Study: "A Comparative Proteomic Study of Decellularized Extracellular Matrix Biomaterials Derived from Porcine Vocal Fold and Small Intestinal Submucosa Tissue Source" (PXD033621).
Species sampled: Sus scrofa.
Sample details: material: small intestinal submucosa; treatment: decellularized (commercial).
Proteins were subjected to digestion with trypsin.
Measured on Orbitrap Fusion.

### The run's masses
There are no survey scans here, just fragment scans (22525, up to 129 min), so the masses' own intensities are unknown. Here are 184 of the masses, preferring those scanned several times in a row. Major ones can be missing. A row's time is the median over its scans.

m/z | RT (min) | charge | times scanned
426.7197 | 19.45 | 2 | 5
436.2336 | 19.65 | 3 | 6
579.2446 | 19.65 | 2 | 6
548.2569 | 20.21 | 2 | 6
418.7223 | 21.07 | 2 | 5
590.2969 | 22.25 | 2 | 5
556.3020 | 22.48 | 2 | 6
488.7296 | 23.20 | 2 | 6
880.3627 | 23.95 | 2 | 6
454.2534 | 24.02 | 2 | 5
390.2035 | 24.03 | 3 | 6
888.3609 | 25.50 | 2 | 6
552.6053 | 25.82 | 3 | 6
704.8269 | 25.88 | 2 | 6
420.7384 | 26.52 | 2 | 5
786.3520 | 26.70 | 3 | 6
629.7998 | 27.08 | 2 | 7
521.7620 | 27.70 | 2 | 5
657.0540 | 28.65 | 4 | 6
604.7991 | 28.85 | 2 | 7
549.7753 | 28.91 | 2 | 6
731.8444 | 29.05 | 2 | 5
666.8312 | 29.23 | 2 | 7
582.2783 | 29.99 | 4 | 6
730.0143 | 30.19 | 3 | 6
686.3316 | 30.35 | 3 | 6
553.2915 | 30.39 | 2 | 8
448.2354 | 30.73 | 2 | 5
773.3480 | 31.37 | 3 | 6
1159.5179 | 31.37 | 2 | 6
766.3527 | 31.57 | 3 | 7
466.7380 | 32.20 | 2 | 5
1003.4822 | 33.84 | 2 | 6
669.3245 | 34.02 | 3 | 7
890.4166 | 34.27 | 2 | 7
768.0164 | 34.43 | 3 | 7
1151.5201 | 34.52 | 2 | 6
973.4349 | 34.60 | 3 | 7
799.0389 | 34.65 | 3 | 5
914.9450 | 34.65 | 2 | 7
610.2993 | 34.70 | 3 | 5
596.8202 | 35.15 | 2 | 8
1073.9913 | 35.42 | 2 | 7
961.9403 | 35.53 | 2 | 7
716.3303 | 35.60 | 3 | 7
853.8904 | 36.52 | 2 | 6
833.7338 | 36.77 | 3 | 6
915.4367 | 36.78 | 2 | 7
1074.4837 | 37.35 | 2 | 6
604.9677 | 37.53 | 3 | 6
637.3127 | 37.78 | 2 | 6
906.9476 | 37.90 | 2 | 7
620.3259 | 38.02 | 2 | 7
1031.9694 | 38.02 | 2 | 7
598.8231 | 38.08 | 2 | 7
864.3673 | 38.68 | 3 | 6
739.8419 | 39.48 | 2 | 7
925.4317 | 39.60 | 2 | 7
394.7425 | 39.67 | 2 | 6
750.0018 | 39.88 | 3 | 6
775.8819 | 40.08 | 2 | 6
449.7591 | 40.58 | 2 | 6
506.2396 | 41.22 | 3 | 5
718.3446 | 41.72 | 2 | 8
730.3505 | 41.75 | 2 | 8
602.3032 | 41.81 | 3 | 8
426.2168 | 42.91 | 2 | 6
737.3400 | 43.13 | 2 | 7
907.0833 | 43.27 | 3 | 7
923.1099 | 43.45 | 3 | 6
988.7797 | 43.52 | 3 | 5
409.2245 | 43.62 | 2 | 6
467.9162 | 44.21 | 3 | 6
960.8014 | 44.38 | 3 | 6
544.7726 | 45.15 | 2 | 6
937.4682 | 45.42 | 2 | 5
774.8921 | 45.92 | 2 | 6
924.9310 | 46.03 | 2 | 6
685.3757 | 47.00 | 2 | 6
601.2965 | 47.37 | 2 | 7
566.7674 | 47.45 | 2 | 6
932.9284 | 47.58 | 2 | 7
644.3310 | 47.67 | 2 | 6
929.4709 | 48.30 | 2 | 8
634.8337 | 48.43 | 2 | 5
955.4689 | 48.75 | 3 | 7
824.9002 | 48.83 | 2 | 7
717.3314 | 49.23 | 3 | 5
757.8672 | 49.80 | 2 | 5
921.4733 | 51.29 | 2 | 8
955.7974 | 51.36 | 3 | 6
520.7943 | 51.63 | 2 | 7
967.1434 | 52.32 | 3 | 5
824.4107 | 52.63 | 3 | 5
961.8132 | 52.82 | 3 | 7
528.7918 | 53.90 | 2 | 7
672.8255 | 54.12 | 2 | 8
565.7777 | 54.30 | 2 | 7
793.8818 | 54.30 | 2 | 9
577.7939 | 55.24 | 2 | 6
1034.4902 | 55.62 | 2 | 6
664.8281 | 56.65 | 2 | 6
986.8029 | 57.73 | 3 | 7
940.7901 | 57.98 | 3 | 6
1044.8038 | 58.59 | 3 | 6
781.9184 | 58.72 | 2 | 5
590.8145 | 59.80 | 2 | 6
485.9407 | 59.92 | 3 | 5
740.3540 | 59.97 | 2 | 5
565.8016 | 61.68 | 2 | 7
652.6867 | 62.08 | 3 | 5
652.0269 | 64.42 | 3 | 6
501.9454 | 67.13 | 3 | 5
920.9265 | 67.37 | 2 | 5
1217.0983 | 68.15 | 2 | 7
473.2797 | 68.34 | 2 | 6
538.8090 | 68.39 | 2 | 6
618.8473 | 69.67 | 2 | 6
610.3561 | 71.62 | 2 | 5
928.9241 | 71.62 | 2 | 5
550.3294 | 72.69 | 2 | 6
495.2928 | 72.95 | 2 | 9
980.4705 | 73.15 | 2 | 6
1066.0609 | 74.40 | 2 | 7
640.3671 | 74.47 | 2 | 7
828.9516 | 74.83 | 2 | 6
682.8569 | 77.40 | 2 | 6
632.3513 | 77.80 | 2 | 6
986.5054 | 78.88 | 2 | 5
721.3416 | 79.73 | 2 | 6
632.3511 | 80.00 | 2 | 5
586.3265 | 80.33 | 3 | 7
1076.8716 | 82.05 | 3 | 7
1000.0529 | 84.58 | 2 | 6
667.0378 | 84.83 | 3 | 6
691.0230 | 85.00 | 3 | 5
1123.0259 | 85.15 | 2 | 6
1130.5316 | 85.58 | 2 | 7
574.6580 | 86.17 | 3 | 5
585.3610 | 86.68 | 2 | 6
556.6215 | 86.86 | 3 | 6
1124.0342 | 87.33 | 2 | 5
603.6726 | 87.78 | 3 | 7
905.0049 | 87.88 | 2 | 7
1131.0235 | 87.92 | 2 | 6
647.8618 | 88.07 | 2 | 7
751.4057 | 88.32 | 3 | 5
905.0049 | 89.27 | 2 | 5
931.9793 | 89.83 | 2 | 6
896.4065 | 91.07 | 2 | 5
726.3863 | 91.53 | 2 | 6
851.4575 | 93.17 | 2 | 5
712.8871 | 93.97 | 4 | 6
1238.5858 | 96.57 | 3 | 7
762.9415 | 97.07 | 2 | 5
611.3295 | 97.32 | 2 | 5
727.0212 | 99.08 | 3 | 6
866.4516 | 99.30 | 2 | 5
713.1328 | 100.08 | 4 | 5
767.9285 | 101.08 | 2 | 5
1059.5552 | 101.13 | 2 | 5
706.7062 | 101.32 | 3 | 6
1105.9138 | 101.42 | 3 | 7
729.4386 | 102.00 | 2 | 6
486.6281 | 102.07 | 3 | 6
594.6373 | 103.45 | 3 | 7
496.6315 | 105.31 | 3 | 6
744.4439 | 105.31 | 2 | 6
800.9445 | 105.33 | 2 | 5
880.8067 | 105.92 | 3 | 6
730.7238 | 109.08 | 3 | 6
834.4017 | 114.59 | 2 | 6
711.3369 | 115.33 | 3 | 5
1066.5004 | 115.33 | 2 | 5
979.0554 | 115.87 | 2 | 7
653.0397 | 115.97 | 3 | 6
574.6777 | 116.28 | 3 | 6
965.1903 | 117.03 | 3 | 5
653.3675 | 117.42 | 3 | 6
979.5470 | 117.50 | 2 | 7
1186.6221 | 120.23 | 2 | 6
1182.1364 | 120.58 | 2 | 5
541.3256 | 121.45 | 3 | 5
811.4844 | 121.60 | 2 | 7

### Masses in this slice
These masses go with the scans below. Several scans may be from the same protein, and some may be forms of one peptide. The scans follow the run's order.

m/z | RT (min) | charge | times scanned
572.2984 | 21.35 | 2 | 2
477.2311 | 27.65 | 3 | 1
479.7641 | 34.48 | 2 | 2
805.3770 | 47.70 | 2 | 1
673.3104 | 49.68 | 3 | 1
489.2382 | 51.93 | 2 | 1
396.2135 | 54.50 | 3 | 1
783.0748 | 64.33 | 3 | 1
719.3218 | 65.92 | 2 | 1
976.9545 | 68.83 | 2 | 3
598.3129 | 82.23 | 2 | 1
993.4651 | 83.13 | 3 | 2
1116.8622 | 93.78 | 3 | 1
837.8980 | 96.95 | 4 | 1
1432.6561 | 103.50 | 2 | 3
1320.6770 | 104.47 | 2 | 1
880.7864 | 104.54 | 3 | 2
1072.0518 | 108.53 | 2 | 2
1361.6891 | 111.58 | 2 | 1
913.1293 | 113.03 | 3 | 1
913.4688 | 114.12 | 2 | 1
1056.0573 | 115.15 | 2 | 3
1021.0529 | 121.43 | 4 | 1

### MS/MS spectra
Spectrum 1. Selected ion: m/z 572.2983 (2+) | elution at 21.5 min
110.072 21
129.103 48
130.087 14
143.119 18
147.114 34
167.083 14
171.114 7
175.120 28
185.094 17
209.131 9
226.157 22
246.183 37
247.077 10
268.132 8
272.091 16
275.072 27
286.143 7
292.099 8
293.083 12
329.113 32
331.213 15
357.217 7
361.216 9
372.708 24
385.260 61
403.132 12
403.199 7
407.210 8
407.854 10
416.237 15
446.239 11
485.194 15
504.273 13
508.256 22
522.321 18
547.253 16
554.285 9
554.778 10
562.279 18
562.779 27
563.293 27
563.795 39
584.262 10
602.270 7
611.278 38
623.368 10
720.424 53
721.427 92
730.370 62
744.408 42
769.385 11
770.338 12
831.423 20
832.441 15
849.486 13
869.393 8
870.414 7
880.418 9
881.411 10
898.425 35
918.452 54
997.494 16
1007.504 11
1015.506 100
Labelled peaks: y1-18 (129.103), y1-17 (130.087), y1 (147.114), b2-17 (209.131), b2 (226.157), y2 (246.183), PST-18 internal (268.132), PST internal (286.143), y3-18 (357.217), y7-18^2+ (407.210), PEEE internal (485.194), y4 (504.273), y9^2+ (508.256), parent-18^2+ (563.293), parent-17^2+ (563.795), PEEEV internal (584.262), y6 (730.370), b7 (769.385), y7 (831.423), b8-18 (880.418), b8 (898.425), y8 (918.452), b9 (997.494), y9 (1015.506)
Putative IDs:
- KPSTPEEEVK [99%]

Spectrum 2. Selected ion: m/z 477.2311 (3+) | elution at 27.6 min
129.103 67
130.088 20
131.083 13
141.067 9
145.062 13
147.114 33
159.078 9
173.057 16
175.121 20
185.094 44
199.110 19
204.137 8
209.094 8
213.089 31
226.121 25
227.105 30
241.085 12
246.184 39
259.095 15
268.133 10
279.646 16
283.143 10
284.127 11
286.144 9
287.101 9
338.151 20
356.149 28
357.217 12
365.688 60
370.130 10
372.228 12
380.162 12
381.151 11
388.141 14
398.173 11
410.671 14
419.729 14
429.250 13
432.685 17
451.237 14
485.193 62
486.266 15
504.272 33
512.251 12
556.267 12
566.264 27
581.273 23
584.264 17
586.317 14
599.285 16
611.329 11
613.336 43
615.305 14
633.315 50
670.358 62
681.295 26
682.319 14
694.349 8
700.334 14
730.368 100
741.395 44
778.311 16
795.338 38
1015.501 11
Relative to scan 1, the neutral mass is about 286.09 Da heavier. Recurring here: that scan's y1, y2, y4, y6 and y9. Shifted by that mass: scan 1's b2 to 512.251 (b5 here).
Labelled peaks: y1-18 (129.103), y1-17 (130.088), a2 (145.062), y1 (147.114), b2 (173.057), y2 (246.184), PST-18 internal (268.133), PST internal (286.144), b3 (287.101), PEE internal (356.149), y3-18 (357.217), y6^2+ (365.688), EEE-18 internal (370.130), EEE internal (388.141), b4-17 (398.173), PEEE internal (485.193), y4-18 (486.266), y4 (504.272), b5 (512.251), b6-18 (581.273), PEEEV internal (584.264), b6 (599.285), y5-18 (615.305), y5 (633.315), b7-18 (682.319), b7 (700.334), y6 (730.368), y9 (1015.501)
Putative IDs:
- DGNKPSTPEEEVK [99%]

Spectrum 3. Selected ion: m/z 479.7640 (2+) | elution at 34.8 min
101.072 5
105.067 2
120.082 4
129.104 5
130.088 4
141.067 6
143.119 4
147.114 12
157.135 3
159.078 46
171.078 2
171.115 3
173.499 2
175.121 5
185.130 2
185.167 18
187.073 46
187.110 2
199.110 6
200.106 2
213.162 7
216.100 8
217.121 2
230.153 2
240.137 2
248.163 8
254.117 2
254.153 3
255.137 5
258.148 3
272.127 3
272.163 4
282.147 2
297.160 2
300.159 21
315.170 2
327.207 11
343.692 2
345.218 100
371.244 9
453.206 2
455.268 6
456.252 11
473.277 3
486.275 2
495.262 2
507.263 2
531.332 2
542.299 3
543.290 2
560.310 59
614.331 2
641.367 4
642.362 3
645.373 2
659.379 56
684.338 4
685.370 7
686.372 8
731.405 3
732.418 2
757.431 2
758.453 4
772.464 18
Labelled peaks: Q immonium (101.072), y1-18 (129.104), y1-17 (130.088), y1 (147.114), AL-28 internal (157.135), a2 (159.078), PT-28 internal (171.115), AL internal (185.130), LV-28 internal (185.167), b2 (187.073), VS internal (187.110), PT internal (199.110), LV internal (213.162), SQ internal (216.100), y2-18 (230.153), y2 (248.163), a3 (272.163), b3-18 (282.147), VSQ-18 internal (297.160), b3 (300.159), VSQ internal (315.170), y3-18 (327.207), y3 (345.218), y4-18 (455.268), y4-17 (456.252), y4 (473.277), y5-18 (542.299), y5 (560.310), y6-18 (641.367), y6 (659.379), y7 (772.464)
Putative IDs:
- DALVSQPTK [99%]

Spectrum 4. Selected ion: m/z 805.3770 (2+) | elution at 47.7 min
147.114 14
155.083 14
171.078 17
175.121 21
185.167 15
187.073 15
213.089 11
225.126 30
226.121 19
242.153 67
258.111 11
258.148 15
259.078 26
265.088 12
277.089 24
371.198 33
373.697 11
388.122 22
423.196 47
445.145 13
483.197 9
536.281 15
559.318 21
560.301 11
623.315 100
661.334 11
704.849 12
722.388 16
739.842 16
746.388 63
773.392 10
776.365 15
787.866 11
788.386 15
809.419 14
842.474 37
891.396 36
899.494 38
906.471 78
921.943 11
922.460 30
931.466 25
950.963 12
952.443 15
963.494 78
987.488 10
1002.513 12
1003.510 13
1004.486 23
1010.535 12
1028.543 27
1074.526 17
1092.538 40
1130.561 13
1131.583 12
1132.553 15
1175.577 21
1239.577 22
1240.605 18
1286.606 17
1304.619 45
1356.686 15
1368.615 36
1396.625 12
Labelled peaks: y1 (147.114), GP internal (155.083), EG internal (187.073), b2-17 (225.126), b2 (242.153), QE internal (258.111), y2-18 (258.148), EM[Oxidation]-18 internal (259.078), EM[Oxidation] internal (277.089), b3 (371.198), y3 (423.196), y4 (536.281), y5-64 (559.318), y5 (623.315), y6 (722.388), y13-18^2+ (739.842), parent-64^2+ (773.392), y7 (809.419), y8-64 (842.474), y9-64 (899.494), y8 (906.471), y9 (963.494), y10-64 (1028.543), y10-18 (1074.526), y10 (1092.538), y11-64 (1175.577), y11 (1239.577), y12-64 (1304.619), y12 (1368.615)
Putative IDs:
- LQEM[Oxidation]EGPSVSIM[Oxidation]EK [99%]

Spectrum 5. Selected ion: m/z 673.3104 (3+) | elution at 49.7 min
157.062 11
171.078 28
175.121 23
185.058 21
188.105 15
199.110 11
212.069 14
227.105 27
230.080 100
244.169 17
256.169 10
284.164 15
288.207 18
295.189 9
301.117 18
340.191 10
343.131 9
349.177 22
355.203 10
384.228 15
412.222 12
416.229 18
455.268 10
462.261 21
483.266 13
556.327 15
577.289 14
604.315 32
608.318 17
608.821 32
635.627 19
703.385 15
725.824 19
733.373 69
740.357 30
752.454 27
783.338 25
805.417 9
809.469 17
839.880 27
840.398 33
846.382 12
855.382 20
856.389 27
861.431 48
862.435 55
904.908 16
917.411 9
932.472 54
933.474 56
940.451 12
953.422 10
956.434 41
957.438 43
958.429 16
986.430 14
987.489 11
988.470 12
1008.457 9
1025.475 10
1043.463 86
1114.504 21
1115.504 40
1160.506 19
Labelled peaks: y1 (175.121), b3 (340.191), y4 (416.229), y6 (604.315), y18^3+ (635.627), y7 (703.385), y14^2+ (725.824), y15^2+ (783.338), y16^2+ (839.880), b9-18 (986.430)
Putative IDs:
- IPEIDSSDM[Oxidation]SAH[Oxidation]VTSPSGR [35%]

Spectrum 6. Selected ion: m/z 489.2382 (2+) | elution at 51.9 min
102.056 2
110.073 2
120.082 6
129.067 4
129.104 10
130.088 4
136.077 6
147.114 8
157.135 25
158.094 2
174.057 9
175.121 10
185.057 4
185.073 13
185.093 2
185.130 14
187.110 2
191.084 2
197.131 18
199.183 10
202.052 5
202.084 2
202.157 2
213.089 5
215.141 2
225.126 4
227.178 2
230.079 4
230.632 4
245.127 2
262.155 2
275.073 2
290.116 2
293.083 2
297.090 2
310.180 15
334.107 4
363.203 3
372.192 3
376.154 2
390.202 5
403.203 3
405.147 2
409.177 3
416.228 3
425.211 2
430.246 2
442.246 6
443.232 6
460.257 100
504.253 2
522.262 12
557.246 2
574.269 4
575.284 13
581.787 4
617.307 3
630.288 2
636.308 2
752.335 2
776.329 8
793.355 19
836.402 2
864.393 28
Labelled peaks: a2 (157.135), y1-17 (158.094), y1 (175.121), DP-28 internal (185.093), b2 (185.130), DP internal (213.089), y4^2+ (230.632), y2-17 (245.127), y2 (262.155), AW[Dioxidation] internal (290.116), W[Dioxidation]D internal (334.107), y3 (363.203), b3 (403.203), AW[Dioxidation]D internal (405.147), y4-18 (442.246), y4-17 (443.232), y4 (460.257), y5 (575.284), y6-17 (776.329), y6 (793.355), y7 (864.393)
Putative IDs:
- LAW[Dioxidation]DPTSR [90%]

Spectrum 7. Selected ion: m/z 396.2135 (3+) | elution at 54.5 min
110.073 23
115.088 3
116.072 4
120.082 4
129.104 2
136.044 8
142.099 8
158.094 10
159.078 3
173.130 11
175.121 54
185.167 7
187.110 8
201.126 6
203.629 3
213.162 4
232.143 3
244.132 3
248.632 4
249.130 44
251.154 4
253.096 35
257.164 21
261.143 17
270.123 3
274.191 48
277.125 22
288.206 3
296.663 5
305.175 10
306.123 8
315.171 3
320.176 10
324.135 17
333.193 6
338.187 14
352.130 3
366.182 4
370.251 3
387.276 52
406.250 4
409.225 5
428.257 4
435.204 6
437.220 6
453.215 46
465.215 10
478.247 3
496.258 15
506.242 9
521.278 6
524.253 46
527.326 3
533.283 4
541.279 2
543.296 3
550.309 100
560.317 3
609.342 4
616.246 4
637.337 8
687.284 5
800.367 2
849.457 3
Labelled peaks: H immonium (110.073), y1-17 (158.094), a2 (173.130), y1 (175.121), IV-28 internal (185.167), b2 (201.126), IV internal (213.162), IM[Dioxidation]-28 internal (249.130), LH internal (251.154), HD internal (253.096), y2-17 (257.164), y2 (274.191), IM[Dioxidation] internal (277.125), b3-18 (320.176), HDA internal (324.135), b3 (338.187), LHD internal (366.182), y3-17 (370.251), y3 (387.276), b4-18 (435.204), LHDA internal (437.220), b4 (453.215), a5 (496.258), b5-18 (506.242), b5 (524.253), y4-17 (533.283), y4 (550.309), a6 (609.342), b6 (637.337), b7 (800.367), y7 (849.457)
Putative IDs:
- SLHDAIM[Dioxidation]IVR [90%]

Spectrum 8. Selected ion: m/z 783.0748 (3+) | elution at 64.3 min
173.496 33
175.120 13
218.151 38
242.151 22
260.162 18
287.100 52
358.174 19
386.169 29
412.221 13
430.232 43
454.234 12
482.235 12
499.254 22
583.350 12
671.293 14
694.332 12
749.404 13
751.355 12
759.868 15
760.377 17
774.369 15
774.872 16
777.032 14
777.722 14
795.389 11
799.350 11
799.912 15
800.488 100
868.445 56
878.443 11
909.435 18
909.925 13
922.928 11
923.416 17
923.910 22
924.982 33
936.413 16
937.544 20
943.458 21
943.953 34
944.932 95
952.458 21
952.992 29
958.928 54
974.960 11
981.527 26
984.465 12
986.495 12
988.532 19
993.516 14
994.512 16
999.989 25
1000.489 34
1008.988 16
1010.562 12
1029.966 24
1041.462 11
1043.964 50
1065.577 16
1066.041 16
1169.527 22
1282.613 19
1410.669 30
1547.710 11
Labelled peaks: y2 (218.151), QI internal (242.151), b3 (287.100), a4 (358.174), b4 (386.169), b5 (499.254), PTASLI internal (583.350), b7 (749.404), b13^2+ (774.369), b13^2+ isotope (774.872), y14^2+ (799.912), y8 (800.488), y15^2+ (868.445), b8 (878.443), y16^2+ (924.982), y9 (937.544), b17-18^2+ (943.458), b17-17^2+ (943.953), b17^2+ (952.458), y17^2+ (981.527), b18-18^2+ (999.989), b18-17^2+ (1000.489), b18^2+ (1008.988), b9 (1041.462), b10 (1169.527), b11 (1282.613), b12 (1410.669), b13 (1547.710)
Putative IDs:
- DGNVLLHEM[Dioxidation]QIQHPTASLIAK [90%]

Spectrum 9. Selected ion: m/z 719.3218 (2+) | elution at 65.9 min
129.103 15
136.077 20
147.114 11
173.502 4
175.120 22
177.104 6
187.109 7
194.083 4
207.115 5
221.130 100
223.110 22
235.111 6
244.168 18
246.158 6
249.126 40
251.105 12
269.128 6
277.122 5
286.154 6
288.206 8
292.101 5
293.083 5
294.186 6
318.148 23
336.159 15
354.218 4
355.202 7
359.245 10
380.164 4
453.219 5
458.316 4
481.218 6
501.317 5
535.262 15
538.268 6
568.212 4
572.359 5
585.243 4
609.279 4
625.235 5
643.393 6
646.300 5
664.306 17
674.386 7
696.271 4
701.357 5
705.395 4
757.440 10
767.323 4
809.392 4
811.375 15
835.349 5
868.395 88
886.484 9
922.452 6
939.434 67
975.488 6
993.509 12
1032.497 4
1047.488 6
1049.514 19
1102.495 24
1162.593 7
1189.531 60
Labelled peaks: y1-18 (129.103), Y immonium (136.077), y1 (147.114), FS-28 internal (207.115), a2 (221.130), SY-28 internal (223.110), FS internal (235.111), y2 (244.168), b2 (249.126), SY internal (251.105), FE internal (277.122), M[Dioxidation]Q internal (292.101), EM[Dioxidation] internal (293.083), b3-18 (318.148), b3 (336.159), y3-18 (354.218), y3-17 (355.202), b4-18 (481.218), y4 (535.262), FEM[Dioxidation]Q internal (568.212), b6-18 (609.279), y5-18 (646.300), y5 (664.306), y6 (811.375), y7 (868.395), y8 (939.434), y9 (1102.495), y10 (1189.531)
Putative IDs:
- TFSYAGFEM[Dioxidation]QPK [90%]

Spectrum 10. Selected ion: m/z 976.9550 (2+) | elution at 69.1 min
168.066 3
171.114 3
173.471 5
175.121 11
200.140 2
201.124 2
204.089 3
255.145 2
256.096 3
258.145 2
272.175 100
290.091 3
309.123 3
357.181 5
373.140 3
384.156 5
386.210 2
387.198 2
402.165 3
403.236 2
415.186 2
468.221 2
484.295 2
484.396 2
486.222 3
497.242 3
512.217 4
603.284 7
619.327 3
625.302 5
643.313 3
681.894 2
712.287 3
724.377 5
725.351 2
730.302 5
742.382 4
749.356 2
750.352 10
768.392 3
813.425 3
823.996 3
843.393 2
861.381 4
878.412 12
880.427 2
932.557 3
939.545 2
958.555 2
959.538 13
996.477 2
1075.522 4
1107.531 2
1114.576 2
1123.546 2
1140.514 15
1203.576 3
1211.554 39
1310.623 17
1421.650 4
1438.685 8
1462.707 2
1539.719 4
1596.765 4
Labelled peaks: b2 (171.114), y1 (175.121), y2-17 (255.145), y2 (272.175), b4 (357.181), GTQV internal (386.210), DGTQ internal (402.165), b6-18 (497.242), y5 (603.284), b7-18 (625.302), b7 (643.313), b8-18 (724.377), b8-17 (725.351), b8 (742.382), y6 (750.352), b9 (813.425), y7-17 (861.381), y7 (878.412), b11 (1075.522), y9 (1140.514), b12 (1203.576), y10 (1211.554), y11 (1310.623), y12-17 (1421.650), y12 (1438.685), y13 (1539.719), y14 (1596.765)
Putative IDs:
- IGADGTQVAM[Dioxidation]VQFTDDPR [85%]

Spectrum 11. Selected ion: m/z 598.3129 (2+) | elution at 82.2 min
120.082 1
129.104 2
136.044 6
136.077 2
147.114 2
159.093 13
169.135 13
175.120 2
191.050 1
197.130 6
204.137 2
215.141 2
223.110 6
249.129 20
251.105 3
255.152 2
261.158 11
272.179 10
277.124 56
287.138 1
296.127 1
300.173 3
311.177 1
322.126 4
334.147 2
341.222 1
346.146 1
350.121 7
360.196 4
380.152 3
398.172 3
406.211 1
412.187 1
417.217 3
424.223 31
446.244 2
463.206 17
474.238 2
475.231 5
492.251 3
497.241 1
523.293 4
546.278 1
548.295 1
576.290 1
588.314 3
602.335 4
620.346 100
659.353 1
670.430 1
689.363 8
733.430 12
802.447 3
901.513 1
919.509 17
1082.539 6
Labelled peaks: y1-18 (129.104), Y immonium (136.077), y1 (147.114), W immonium (159.093), PV-28 internal (169.135), PV internal (197.130), y2 (204.137), a2 (249.129), y3 (261.158), WI-28 internal (272.179), b2 (277.124), WI internal (300.173), M[Dioxidation]W-28 internal (322.126), M[Dioxidation]W internal (350.121), PVY internal (360.196), y4-18 (406.211), PVYG internal (417.217), y4 (424.223), b3 (463.206), PVYGG internal (474.238), y5 (523.293), a4 (548.295), b4 (576.290), y6 (620.346), y7 (733.430), y8 (919.509), y9 (1082.539)
Putative IDs:
- LM[Dioxidation]WIPVYGGK [90%]

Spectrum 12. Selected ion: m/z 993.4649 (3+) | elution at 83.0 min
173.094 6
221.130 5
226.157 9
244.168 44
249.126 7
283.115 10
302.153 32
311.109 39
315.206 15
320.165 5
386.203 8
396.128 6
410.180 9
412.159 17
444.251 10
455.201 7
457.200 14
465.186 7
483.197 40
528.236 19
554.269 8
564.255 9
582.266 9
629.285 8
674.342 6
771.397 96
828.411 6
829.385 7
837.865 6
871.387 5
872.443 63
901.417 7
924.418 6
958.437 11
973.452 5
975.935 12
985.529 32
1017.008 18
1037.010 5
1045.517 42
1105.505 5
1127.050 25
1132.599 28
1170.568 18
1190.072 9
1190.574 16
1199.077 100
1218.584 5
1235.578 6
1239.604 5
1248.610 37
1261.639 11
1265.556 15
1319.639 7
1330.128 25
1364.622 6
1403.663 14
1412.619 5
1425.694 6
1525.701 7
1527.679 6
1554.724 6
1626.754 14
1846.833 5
Labelled peaks: b2 (173.094), TF-28 internal (221.130), y2-18 (226.157), y2 (244.168), TF internal (249.126), FM[Dioxidation]-28 internal (283.115), b3-18 (302.153), FM[Dioxidation] internal (311.109), y3 (315.206), b3 (320.165), y7^2+ (386.203), FM[Dioxidation]V internal (410.180), TFM[Dioxidation] internal (412.159), y4 (444.251), a4 (455.201), PTEE internal (457.200), b4-18 (465.186), b4 (483.197), PTEEA internal (528.236), a5 (554.269), b5-18 (564.255), b5 (582.266), y6 (674.342), y7 (771.397), y8 (872.443), y9 (985.529), y17^2+ (1017.008), y18-17^2+ (1037.010), y18^2+ (1045.517), y19^2+ (1127.050), y10 (1132.599), y20^2+ (1170.568), y21-18^2+ (1190.072), y21-17^2+ (1190.574), y21^2+ (1199.077), y22-18^2+ (1239.604), y22^2+ (1248.610), y11 (1261.639), y23^2+ (1330.128), y24^2+ (1403.663)
Putative IDs:
- ATFM[Dioxidation]VGSYGPRPEEYEFLTPTEEAPK [90%]

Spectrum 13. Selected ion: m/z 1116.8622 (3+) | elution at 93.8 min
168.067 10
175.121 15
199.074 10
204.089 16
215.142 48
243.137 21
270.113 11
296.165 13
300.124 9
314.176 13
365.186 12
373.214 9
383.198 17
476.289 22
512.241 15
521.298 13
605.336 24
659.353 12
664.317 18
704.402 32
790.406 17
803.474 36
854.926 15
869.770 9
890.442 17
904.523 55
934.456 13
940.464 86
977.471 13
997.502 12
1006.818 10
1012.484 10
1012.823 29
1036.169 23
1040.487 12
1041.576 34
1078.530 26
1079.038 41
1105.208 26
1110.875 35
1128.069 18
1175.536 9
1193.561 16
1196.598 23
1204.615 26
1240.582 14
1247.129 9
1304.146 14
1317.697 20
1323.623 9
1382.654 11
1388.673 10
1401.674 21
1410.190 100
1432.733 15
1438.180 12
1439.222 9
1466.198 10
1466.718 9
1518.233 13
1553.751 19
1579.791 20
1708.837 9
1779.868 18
Labelled peaks: y1 (175.121), a2 (215.142), b2 (243.137), b3-18 (296.165), b3 (314.176), b4-18 (383.198), y4 (476.289), b5-18 (512.241), y9^2+ (521.298), y5 (605.336), y11^2+ (659.353), PDNTHV internal (664.317), y6 (704.402), y13^2+ (790.406), y7 (803.474), y14^2+ (854.926), y15^2+ (890.442), y8 (904.523), y26^3+ (1012.484), y26^3+ isotope (1012.823), y27^3+ (1036.169), y9 (1041.576), y18^2+ (1078.530), y18^2+ isotope (1079.038), parent-18^3+ (1110.875), y19^2+ (1128.069), b11-18 (1175.536), b11 (1193.561), y20^2+ (1196.598), y10 (1204.615), y21^2+ (1247.129), y22^2+ (1304.146), y11 (1317.697), y24-17^2+ (1401.674), y24^2+ (1410.190), y12 (1432.733), y25-17^2+ (1466.198), y26^2+ (1518.233), y27^2+ (1553.751), y13 (1579.791), y14 (1708.837), y15 (1779.868)
Putative IDs:
- EIASEPDNTHVYNVAEFDLM[Dioxidation]HTVVESLTR [90%]

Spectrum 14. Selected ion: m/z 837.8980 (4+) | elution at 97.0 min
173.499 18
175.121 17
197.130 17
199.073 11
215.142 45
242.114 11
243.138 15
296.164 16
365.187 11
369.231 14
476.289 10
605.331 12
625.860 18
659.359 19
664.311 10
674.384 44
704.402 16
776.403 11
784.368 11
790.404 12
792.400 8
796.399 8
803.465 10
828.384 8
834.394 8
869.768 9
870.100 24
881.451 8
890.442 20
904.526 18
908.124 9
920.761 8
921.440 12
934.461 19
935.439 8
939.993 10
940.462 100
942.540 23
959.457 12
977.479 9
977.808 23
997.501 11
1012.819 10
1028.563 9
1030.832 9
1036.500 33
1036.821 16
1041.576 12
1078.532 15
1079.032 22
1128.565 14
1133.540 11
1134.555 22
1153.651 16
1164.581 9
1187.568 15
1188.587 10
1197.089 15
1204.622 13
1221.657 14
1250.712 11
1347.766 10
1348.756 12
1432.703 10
Same neutral mass as scan 13, in a different charge state, but 3 min later. Recurring here: scan 13's y7, y8, y9, y10, y11^2+, y13^2+, y15^2+ and y18^2+.
Labelled peaks: y1 (175.121), a2 (215.142), b2 (243.138), b3-18 (296.164), y4 (476.289), y5 (605.331), y11^2+ (659.359), PDNTHV internal (664.311), y6 (704.402), y13^2+ (790.404), y7 (803.465), y22^3+ (869.768), y22^3+ isotope (870.100), y15-18^2+ (881.451), y15^2+ (890.442), y8 (904.526), y23^3+ (908.124), y16^2+ (939.993), y24^3+ (940.462), y9 (1041.576), y18^2+ (1078.532), y18^2+ isotope (1079.032), y10-17 (1187.568), y10 (1204.622)
Putative IDs:
- EIASEPDNTHVYNVAEFDLM[Dioxidation]HTVVESLTR [90%]

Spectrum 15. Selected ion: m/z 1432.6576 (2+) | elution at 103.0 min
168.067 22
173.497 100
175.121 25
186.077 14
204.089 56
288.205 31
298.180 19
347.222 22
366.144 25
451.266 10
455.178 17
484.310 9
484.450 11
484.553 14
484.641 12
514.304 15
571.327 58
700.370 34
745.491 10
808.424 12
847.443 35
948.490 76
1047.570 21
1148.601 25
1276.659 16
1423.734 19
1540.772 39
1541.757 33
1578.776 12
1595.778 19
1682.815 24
Labelled peaks: y1 (175.121), y2 (288.205), b3-18 (298.180), y4 (514.304), y5 (571.327), y6 (700.370), y7 (847.443), y8 (948.490), y9 (1047.570), y10 (1148.601), y11 (1276.659), y12 (1423.734), y14-17 (1578.776), y14 (1595.778), y15 (1682.815)
Putative IDs:
- TLTYFNYDYSGDFQTVTFEGPEIR via the M+1 peak [95%]
- TLTYFN[Deamidated]YDYSGDFQTVTFEGPEIR [5%]

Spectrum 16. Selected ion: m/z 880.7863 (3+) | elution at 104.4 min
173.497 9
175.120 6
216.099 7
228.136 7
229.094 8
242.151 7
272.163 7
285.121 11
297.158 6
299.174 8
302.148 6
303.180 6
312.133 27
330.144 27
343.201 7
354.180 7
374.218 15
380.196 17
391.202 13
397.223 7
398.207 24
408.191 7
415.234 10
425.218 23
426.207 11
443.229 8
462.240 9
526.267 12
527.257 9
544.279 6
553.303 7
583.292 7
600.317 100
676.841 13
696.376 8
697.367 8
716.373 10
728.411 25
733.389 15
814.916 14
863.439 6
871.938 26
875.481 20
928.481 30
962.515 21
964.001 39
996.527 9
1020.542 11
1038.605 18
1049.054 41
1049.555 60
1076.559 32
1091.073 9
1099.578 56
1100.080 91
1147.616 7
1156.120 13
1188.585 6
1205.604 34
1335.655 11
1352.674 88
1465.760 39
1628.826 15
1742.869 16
Labelled peaks: y1 (175.120), NT internal (216.099), LN internal (228.136), b3 (229.094), GLA internal (242.151), LTG internal (272.163), ALN internal (299.174), a4 (302.148), y3 (303.180), b4-18 (312.133), b4 (330.144), TGLA internal (343.201), y4 (374.218), LNY internal (391.202), a5 (415.234), b5-18 (425.218), b5-17 (426.207), b5 (443.229), ALNY internal (462.240), b6-18 (526.267), b6-17 (527.257), b6 (544.279), b7-18 (583.292), y6 (600.317), y12^2+ (676.841), b8-18 (696.376), y7 (728.411), y13^2+ (733.389), y14^2+ (814.916), y15^2+ (871.938), y8 (875.481), y16^2+ (928.481), y9 (962.515), y17^2+ (964.001), y18^2+ (1020.542), y19^2+ (1049.054), y19^2+ isotope (1049.555), y10 (1076.559), y20-17^2+ (1091.073), y20^2+ (1099.578), y20^2+ isotope (1100.080), y21-17^2+ (1147.616), y21^2+ (1156.120), y11-17 (1188.585), y11 (1205.604), y12-17 (1335.655), y12 (1352.674), y13 (1465.760), y14 (1628.826), y15 (1742.869)
Putative IDs:
- GGNTLTGLALNYIFENSFKPEAGAR [99%]

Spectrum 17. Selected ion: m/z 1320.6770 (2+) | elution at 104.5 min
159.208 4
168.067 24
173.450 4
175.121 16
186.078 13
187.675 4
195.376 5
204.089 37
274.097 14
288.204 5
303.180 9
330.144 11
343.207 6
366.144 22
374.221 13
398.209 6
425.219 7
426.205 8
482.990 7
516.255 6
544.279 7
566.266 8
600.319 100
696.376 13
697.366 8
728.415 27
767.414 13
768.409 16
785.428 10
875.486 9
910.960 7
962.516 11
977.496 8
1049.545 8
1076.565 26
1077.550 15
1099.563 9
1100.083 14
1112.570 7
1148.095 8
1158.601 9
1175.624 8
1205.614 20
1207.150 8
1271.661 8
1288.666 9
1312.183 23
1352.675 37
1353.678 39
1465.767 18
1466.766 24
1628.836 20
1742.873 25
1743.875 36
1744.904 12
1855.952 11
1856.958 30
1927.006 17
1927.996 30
Same neutral mass as scan 16, in a different charge state and at about the same time. Shared peaks include scan 16's y9, y10, y11, y12, y13, y14, y15 and y20^2+.
Labelled peaks: y1 (175.121), y3 (303.180), b4 (330.144), y4 (374.221), b5-18 (425.219), b5-17 (426.205), b6 (544.279), y6 (600.319), b8-18 (696.376), b8-17 (697.366), y7 (728.415), b9-18 (767.414), b9-17 (768.409), b9 (785.428), y8 (875.486), y9 (962.516), y10 (1076.565), y20^2+ (1099.563), b12-17 (1158.601), b12 (1175.624), y11 (1205.614), b13-17 (1271.661), parent-17^2+ (1312.183), y12 (1352.675), y12 isotope (1353.678), y13 (1465.767), y13 isotope (1466.766), y14 (1628.836), y15 (1742.873), y15 isotope (1743.875), y16 (1855.952), y17 (1927.006), y17 isotope (1927.996)
Putative IDs:
- GGNTLTGLALNYIFENSFKPEAGAR [99%]

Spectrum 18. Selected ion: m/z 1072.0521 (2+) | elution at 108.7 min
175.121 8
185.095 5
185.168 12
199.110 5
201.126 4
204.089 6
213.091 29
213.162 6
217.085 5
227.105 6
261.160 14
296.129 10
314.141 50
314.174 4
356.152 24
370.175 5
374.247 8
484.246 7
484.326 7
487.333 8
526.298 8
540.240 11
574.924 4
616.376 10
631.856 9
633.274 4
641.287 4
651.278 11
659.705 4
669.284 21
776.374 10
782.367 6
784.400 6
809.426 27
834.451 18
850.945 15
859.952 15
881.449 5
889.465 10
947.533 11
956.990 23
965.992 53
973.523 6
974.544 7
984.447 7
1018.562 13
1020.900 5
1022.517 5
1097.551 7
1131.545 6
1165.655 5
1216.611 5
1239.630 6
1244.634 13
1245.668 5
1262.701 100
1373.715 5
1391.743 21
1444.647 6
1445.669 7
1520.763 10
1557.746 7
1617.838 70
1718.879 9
Labelled peaks: PD-28 internal (185.095), a2 (185.168), TP internal (199.110), PD internal (213.091), b2 (213.162), DT internal (217.085), PE internal (227.105), y2 (261.160), PDT-18 internal (296.129), PDT internal (314.141), PEE internal (356.152), y3 (374.247), y4 (487.333), b5 (526.298), PDTPE internal (540.240), y5 (616.376), y10^2+ (631.856), PDTPEE internal (669.284), PFALW[Dioxidation]E internal (776.374), y13^2+ (809.426), y6 (834.451), y14-18^2+ (850.945), y14^2+ (859.952), b8 (881.449), y7 (947.533), y16-18^2+ (956.990), y16^2+ (965.992), y8 (1018.562), y9 (1165.655), y10-17 (1245.668), y10 (1262.701), y11-18 (1373.715), y11 (1391.743), y13 (1617.838), y14 (1718.879)
Putative IDs:
- VLPDTPEEPFALW[Dioxidation]EILNK [90%]

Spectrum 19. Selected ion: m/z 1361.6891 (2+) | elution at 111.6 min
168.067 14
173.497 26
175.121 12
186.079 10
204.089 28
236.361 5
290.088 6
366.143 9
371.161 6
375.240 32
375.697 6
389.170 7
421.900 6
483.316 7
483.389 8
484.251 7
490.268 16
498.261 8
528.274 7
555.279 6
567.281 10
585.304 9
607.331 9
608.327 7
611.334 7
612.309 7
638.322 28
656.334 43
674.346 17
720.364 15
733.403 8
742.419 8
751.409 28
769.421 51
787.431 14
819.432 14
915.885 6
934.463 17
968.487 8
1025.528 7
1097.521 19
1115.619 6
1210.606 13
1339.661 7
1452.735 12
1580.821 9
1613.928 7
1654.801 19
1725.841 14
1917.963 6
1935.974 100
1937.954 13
Labelled peaks: y1 (175.121), b4-18 (371.161), y3 (375.240), b4 (389.170), y4 (490.268), b6-18 (585.304), b7-18 (656.334), b7 (674.346), y6 (720.364), b8-18 (769.421), b8 (787.431), y7 (819.432), y8 (934.463), y17^2+ (968.487), y9 (1097.521), y10 (1210.606), y11 (1339.661), y12 (1452.735), y14 (1654.801), y15 (1725.841), y17-18 (1917.963), y17 (1935.974)
Putative IDs:
- GTETTLALPIASDLELYDVTEN[Deamidated]SLR [98%]

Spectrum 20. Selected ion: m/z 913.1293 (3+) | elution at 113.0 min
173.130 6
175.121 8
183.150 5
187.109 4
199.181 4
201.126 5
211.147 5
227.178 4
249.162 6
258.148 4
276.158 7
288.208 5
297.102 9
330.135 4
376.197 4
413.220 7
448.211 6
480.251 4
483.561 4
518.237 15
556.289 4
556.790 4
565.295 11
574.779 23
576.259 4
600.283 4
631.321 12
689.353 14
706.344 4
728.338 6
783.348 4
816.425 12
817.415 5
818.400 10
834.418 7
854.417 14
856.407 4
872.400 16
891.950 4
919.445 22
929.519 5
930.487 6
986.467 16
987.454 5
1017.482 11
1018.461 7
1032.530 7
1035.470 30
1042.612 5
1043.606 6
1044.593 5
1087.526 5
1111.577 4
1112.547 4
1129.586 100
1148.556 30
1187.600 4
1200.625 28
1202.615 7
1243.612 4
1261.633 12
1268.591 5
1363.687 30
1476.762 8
Labelled peaks: PL-28 internal (183.150), LI-28 internal (199.181), PL internal (211.147), LI internal (227.178), y2-18 (258.148), y2 (276.158), y4 (448.211), y11-18^2+ (556.289), y11-17^2+ (556.790), y11^2+ (565.295), b5 (600.283), y7 (689.353), b7 (728.338), y8 (818.400), b9 (872.400), y9 (919.445), y10 (1032.530), b10 (1035.470), y11-18 (1111.577), y11-17 (1112.547), y11 (1129.586), b11 (1148.556), y12 (1200.625), b12-18 (1243.612), b12 (1261.633), y13 (1363.687), y14 (1476.762)
Putative IDs:
- W[Dioxidation]NPVAGASGYLILYAPLTEGLAGDEK [80%]

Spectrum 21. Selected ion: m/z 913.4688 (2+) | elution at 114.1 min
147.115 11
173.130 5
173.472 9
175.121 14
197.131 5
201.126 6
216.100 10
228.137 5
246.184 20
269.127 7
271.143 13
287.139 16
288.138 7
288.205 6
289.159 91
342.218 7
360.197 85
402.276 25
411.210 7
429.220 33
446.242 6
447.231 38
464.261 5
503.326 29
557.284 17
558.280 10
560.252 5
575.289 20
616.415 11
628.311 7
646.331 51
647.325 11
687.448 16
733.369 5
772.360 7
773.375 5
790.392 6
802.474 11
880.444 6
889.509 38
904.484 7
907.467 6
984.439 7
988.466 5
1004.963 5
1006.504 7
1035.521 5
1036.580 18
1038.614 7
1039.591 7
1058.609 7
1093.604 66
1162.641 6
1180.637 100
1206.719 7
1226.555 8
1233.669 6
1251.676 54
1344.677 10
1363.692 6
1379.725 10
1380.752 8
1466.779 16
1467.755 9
Labelled peaks: y1 (147.115), SQ internal (216.100), y2 (246.184), ASQ-18 internal (269.127), ASQ internal (287.139), b2 (289.159), b3 (360.197), y4 (402.276), b4-18 (429.220), b4 (447.231), y5 (503.326), b5-18 (557.284), b5 (575.289), y6 (616.415), b6-18 (628.311), b6 (646.331), y7 (687.448), b8 (790.392), y8 (802.474), y9 (889.509), parent-18^2+ (904.484), y10 (1036.580), y11 (1093.604), y12 (1180.637), y13-18 (1233.669), y13 (1251.676), y14 (1379.725), y15 (1466.779)
Putative IDs:
- [Formyl]-IFASQASGFSDALTGVVK [90%]

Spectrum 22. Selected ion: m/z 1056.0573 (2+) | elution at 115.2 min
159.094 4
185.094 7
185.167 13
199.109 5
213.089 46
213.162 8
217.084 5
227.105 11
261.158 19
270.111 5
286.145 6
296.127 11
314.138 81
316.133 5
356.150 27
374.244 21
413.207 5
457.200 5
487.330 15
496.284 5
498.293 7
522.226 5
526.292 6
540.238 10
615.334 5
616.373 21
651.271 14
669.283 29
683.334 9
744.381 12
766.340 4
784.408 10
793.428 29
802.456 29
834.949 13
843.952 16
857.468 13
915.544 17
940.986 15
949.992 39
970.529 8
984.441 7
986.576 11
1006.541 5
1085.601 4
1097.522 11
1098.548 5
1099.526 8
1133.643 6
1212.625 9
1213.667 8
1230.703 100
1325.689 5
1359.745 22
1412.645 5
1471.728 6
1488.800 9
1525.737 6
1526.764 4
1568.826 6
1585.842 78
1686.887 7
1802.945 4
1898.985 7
Compared with scan 18, the neutral mass is about 31.99 Da lighter. The peaks in common include scan 18's b2, b5, y2, y3, y4 and y5. Moved by the same mass: scan 18's y6 to 802.456, y7 to 915.544, y8 to 986.576, y9 to 1133.643, y10 to 1230.703.
Labelled peaks: W immonium (159.094), PD-28 internal (185.094), a2 (185.167), TP internal (199.109), PD internal (213.089), b2 (213.162), DT internal (217.084), PE internal (227.105), y2 (261.158), PDT-18 internal (296.127), PDT internal (314.138), WE internal (316.133), PEE internal (356.150), y3 (374.244), TPEE internal (457.200), y4 (487.330), b5 (526.292), PDTPE internal (540.238), PFALW internal (615.334), y5 (616.373), PDTPEE internal (669.283), PFALWE internal (744.381), y13^2+ (793.428), y6 (802.456), y14-18^2+ (834.949), y14^2+ (843.952), y7 (915.544), y16-18^2+ (940.986), y16^2+ (949.992), y8 (986.576), y17^2+ (1006.541), y9 (1133.643), y10-17 (1213.667), y10 (1230.703), y11 (1359.745), y12 (1488.800), y13-17 (1568.826), y13 (1585.842), y14 (1686.887), y16 (1898.985)
Putative IDs:
- VLPDTPEEPFALWEILNK [99%]

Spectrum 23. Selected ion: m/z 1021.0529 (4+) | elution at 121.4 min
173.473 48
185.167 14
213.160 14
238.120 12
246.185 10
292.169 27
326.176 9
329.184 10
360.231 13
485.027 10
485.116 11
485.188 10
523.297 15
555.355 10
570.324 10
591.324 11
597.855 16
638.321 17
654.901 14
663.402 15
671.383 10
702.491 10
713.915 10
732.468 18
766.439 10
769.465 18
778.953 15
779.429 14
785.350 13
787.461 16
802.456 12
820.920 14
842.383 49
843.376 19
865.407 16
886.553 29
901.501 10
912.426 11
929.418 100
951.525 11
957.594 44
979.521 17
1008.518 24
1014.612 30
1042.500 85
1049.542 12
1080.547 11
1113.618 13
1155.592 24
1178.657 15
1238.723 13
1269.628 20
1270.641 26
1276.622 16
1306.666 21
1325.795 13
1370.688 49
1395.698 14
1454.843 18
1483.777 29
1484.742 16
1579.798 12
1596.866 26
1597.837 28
Labelled peaks: a2 (185.167), b2 (213.160), y2 (246.185), YK internal (292.169), INT internal (329.184), y3 (360.231), y4 (523.297), b12-18^2+ (597.855), y5 (638.321), b13-17^2+ (654.901), b13^2+ (663.402), b7-18 (769.465), y6 (785.350), y7 (842.383), b8 (886.553), b17^2+ (901.501), y8 (929.418), b9 (957.594), b10 (1014.612), y9 (1042.500), y10 (1155.592), y11 (1269.628), y11 isotope (1270.641), b13 (1325.795), y12 (1370.688), b14 (1454.843), y13 (1483.777), y14-17 (1579.798), y14 (1596.866)
Putative IDs:
- IVYKPVSVAGPTLETFVGANINTILITNLLSGM[Oxidation]DYNVK [99%]

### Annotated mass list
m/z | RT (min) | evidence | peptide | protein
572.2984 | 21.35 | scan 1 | KPSTPEEEVK | Collagen alpha-1(XIV) chain (A0A480NIR7)
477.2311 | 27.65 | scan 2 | DGNKPSTPEEEVK | Collagen alpha-1(XIV) chain (A0A480NIR7)
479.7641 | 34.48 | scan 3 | DALVSQPTK | Collagen alpha-1(XIV) chain (A0A480NIR7)
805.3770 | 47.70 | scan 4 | LQEM[Oxidation]EGPSVSIM[Oxidation]EK | Collagen alpha-1(XIV) chain (A0A480NIR7)
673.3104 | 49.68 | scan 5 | IPEIDSSDM[Oxidation]SAH[Oxidation]VTSPSGR (only a guess) | Filamin-B isoform 2 (A0A480YXA1), if the peptide is right
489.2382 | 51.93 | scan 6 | LAW[Dioxidation]DPTSR | Collagen alpha-1(XIV) chain (A0A480NIR7)
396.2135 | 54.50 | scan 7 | SLHDAIM[Dioxidation]IVR | CCT7
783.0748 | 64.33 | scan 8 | DGNVLLHEM[Dioxidation]QIQHPTASLIAK | CCT6A
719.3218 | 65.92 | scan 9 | TFSYAGFEM[Dioxidation]QPK | CCT7
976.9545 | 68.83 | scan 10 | IGADGTQVAM[Dioxidation]VQFTDDPR | Collagen alpha-1(XIV) chain (A0A480NIR7)
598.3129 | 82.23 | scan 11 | LM[Dioxidation]WIPVYGGK | Collagen alpha-1(XIV) chain (A0A480NIR7)
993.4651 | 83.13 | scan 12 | ATFM[Dioxidation]VGSYGPRPEEYEFLTPTEEAPK | Rho GDP-dissociation inhibitor 2 (A0A8D1SBT4)
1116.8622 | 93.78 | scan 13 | EIASEPDNTHVYNVAEFDLM[Dioxidation]HTVVESLTR | Collagen alpha-1(XIV) chain (A0A480NIR7)
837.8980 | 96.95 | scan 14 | EIASEPDNTHVYNVAEFDLM[Dioxidation]HTVVESLTR | Collagen alpha-1(XIV) chain (A0A480NIR7)
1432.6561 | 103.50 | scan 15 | TLTYFNYDYSGDFQTVTFEGPEIR via the M+1 peak | Collagen alpha-1(XIV) chain (A0A480NIR7)
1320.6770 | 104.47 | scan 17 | GGNTLTGLALNYIFENSFKPEAGAR | Collagen alpha-1(XIV) chain (A0A480NIR7)
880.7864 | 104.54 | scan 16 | GGNTLTGLALNYIFENSFKPEAGAR | Collagen alpha-1(XIV) chain (A0A480NIR7)
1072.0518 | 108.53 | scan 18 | VLPDTPEEPFALW[Dioxidation]EILNK | Collagen alpha-1(XIV) chain (A0A480NIR7)
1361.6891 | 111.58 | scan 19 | GTETTLALPIASDLELYDVTEN[Deamidated]SLR | Collagen alpha-1(XIV) chain (A0A480NIR7)
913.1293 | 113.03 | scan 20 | W[Dioxidation]NPVAGASGYLILYAPLTEGLAGDEK (uncertain) | Collagen alpha-1(XIV) chain (A0A480NIR7), if the peptide is right
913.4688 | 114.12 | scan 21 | [Formyl]-IFASQASGFSDALTGVVK | Collagen alpha-1(XIV) chain (A0A480NIR7)
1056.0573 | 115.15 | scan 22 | VLPDTPEEPFALWEILNK | Collagen alpha-1(XIV) chain (A0A480NIR7)
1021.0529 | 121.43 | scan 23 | IVYKPVSVAGPTLETFVGANINTILITNLLSGM[Oxidation]DYNVK | Collagen alpha-1(XIV) chain (A0A480NIR7)

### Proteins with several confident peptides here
- Scans 1, 2, 3, 4, 6, 10, 11, 13, 14, 15, 16, 17, 18, 19, 21, 22 and 23: 14 peptides of Collagen alpha-1(XIV) chain (A0A480NIR7). These scans cover residues 136-148, 232-256, 304-332, 436-460, 553-560, 656-665, 861-916, 991-1004, 1065-1082, 1267-1275, 1294-1311 and 1327-1350 of its 1796 residues. Scan 20 may belong here too.
- Scans 7 and 9: 2 peptides of T-complex protein 1 subunit eta (CCT7, A0A8D1JBV0). These scans cover residues 224-235 and 393-402 of its 548 residues.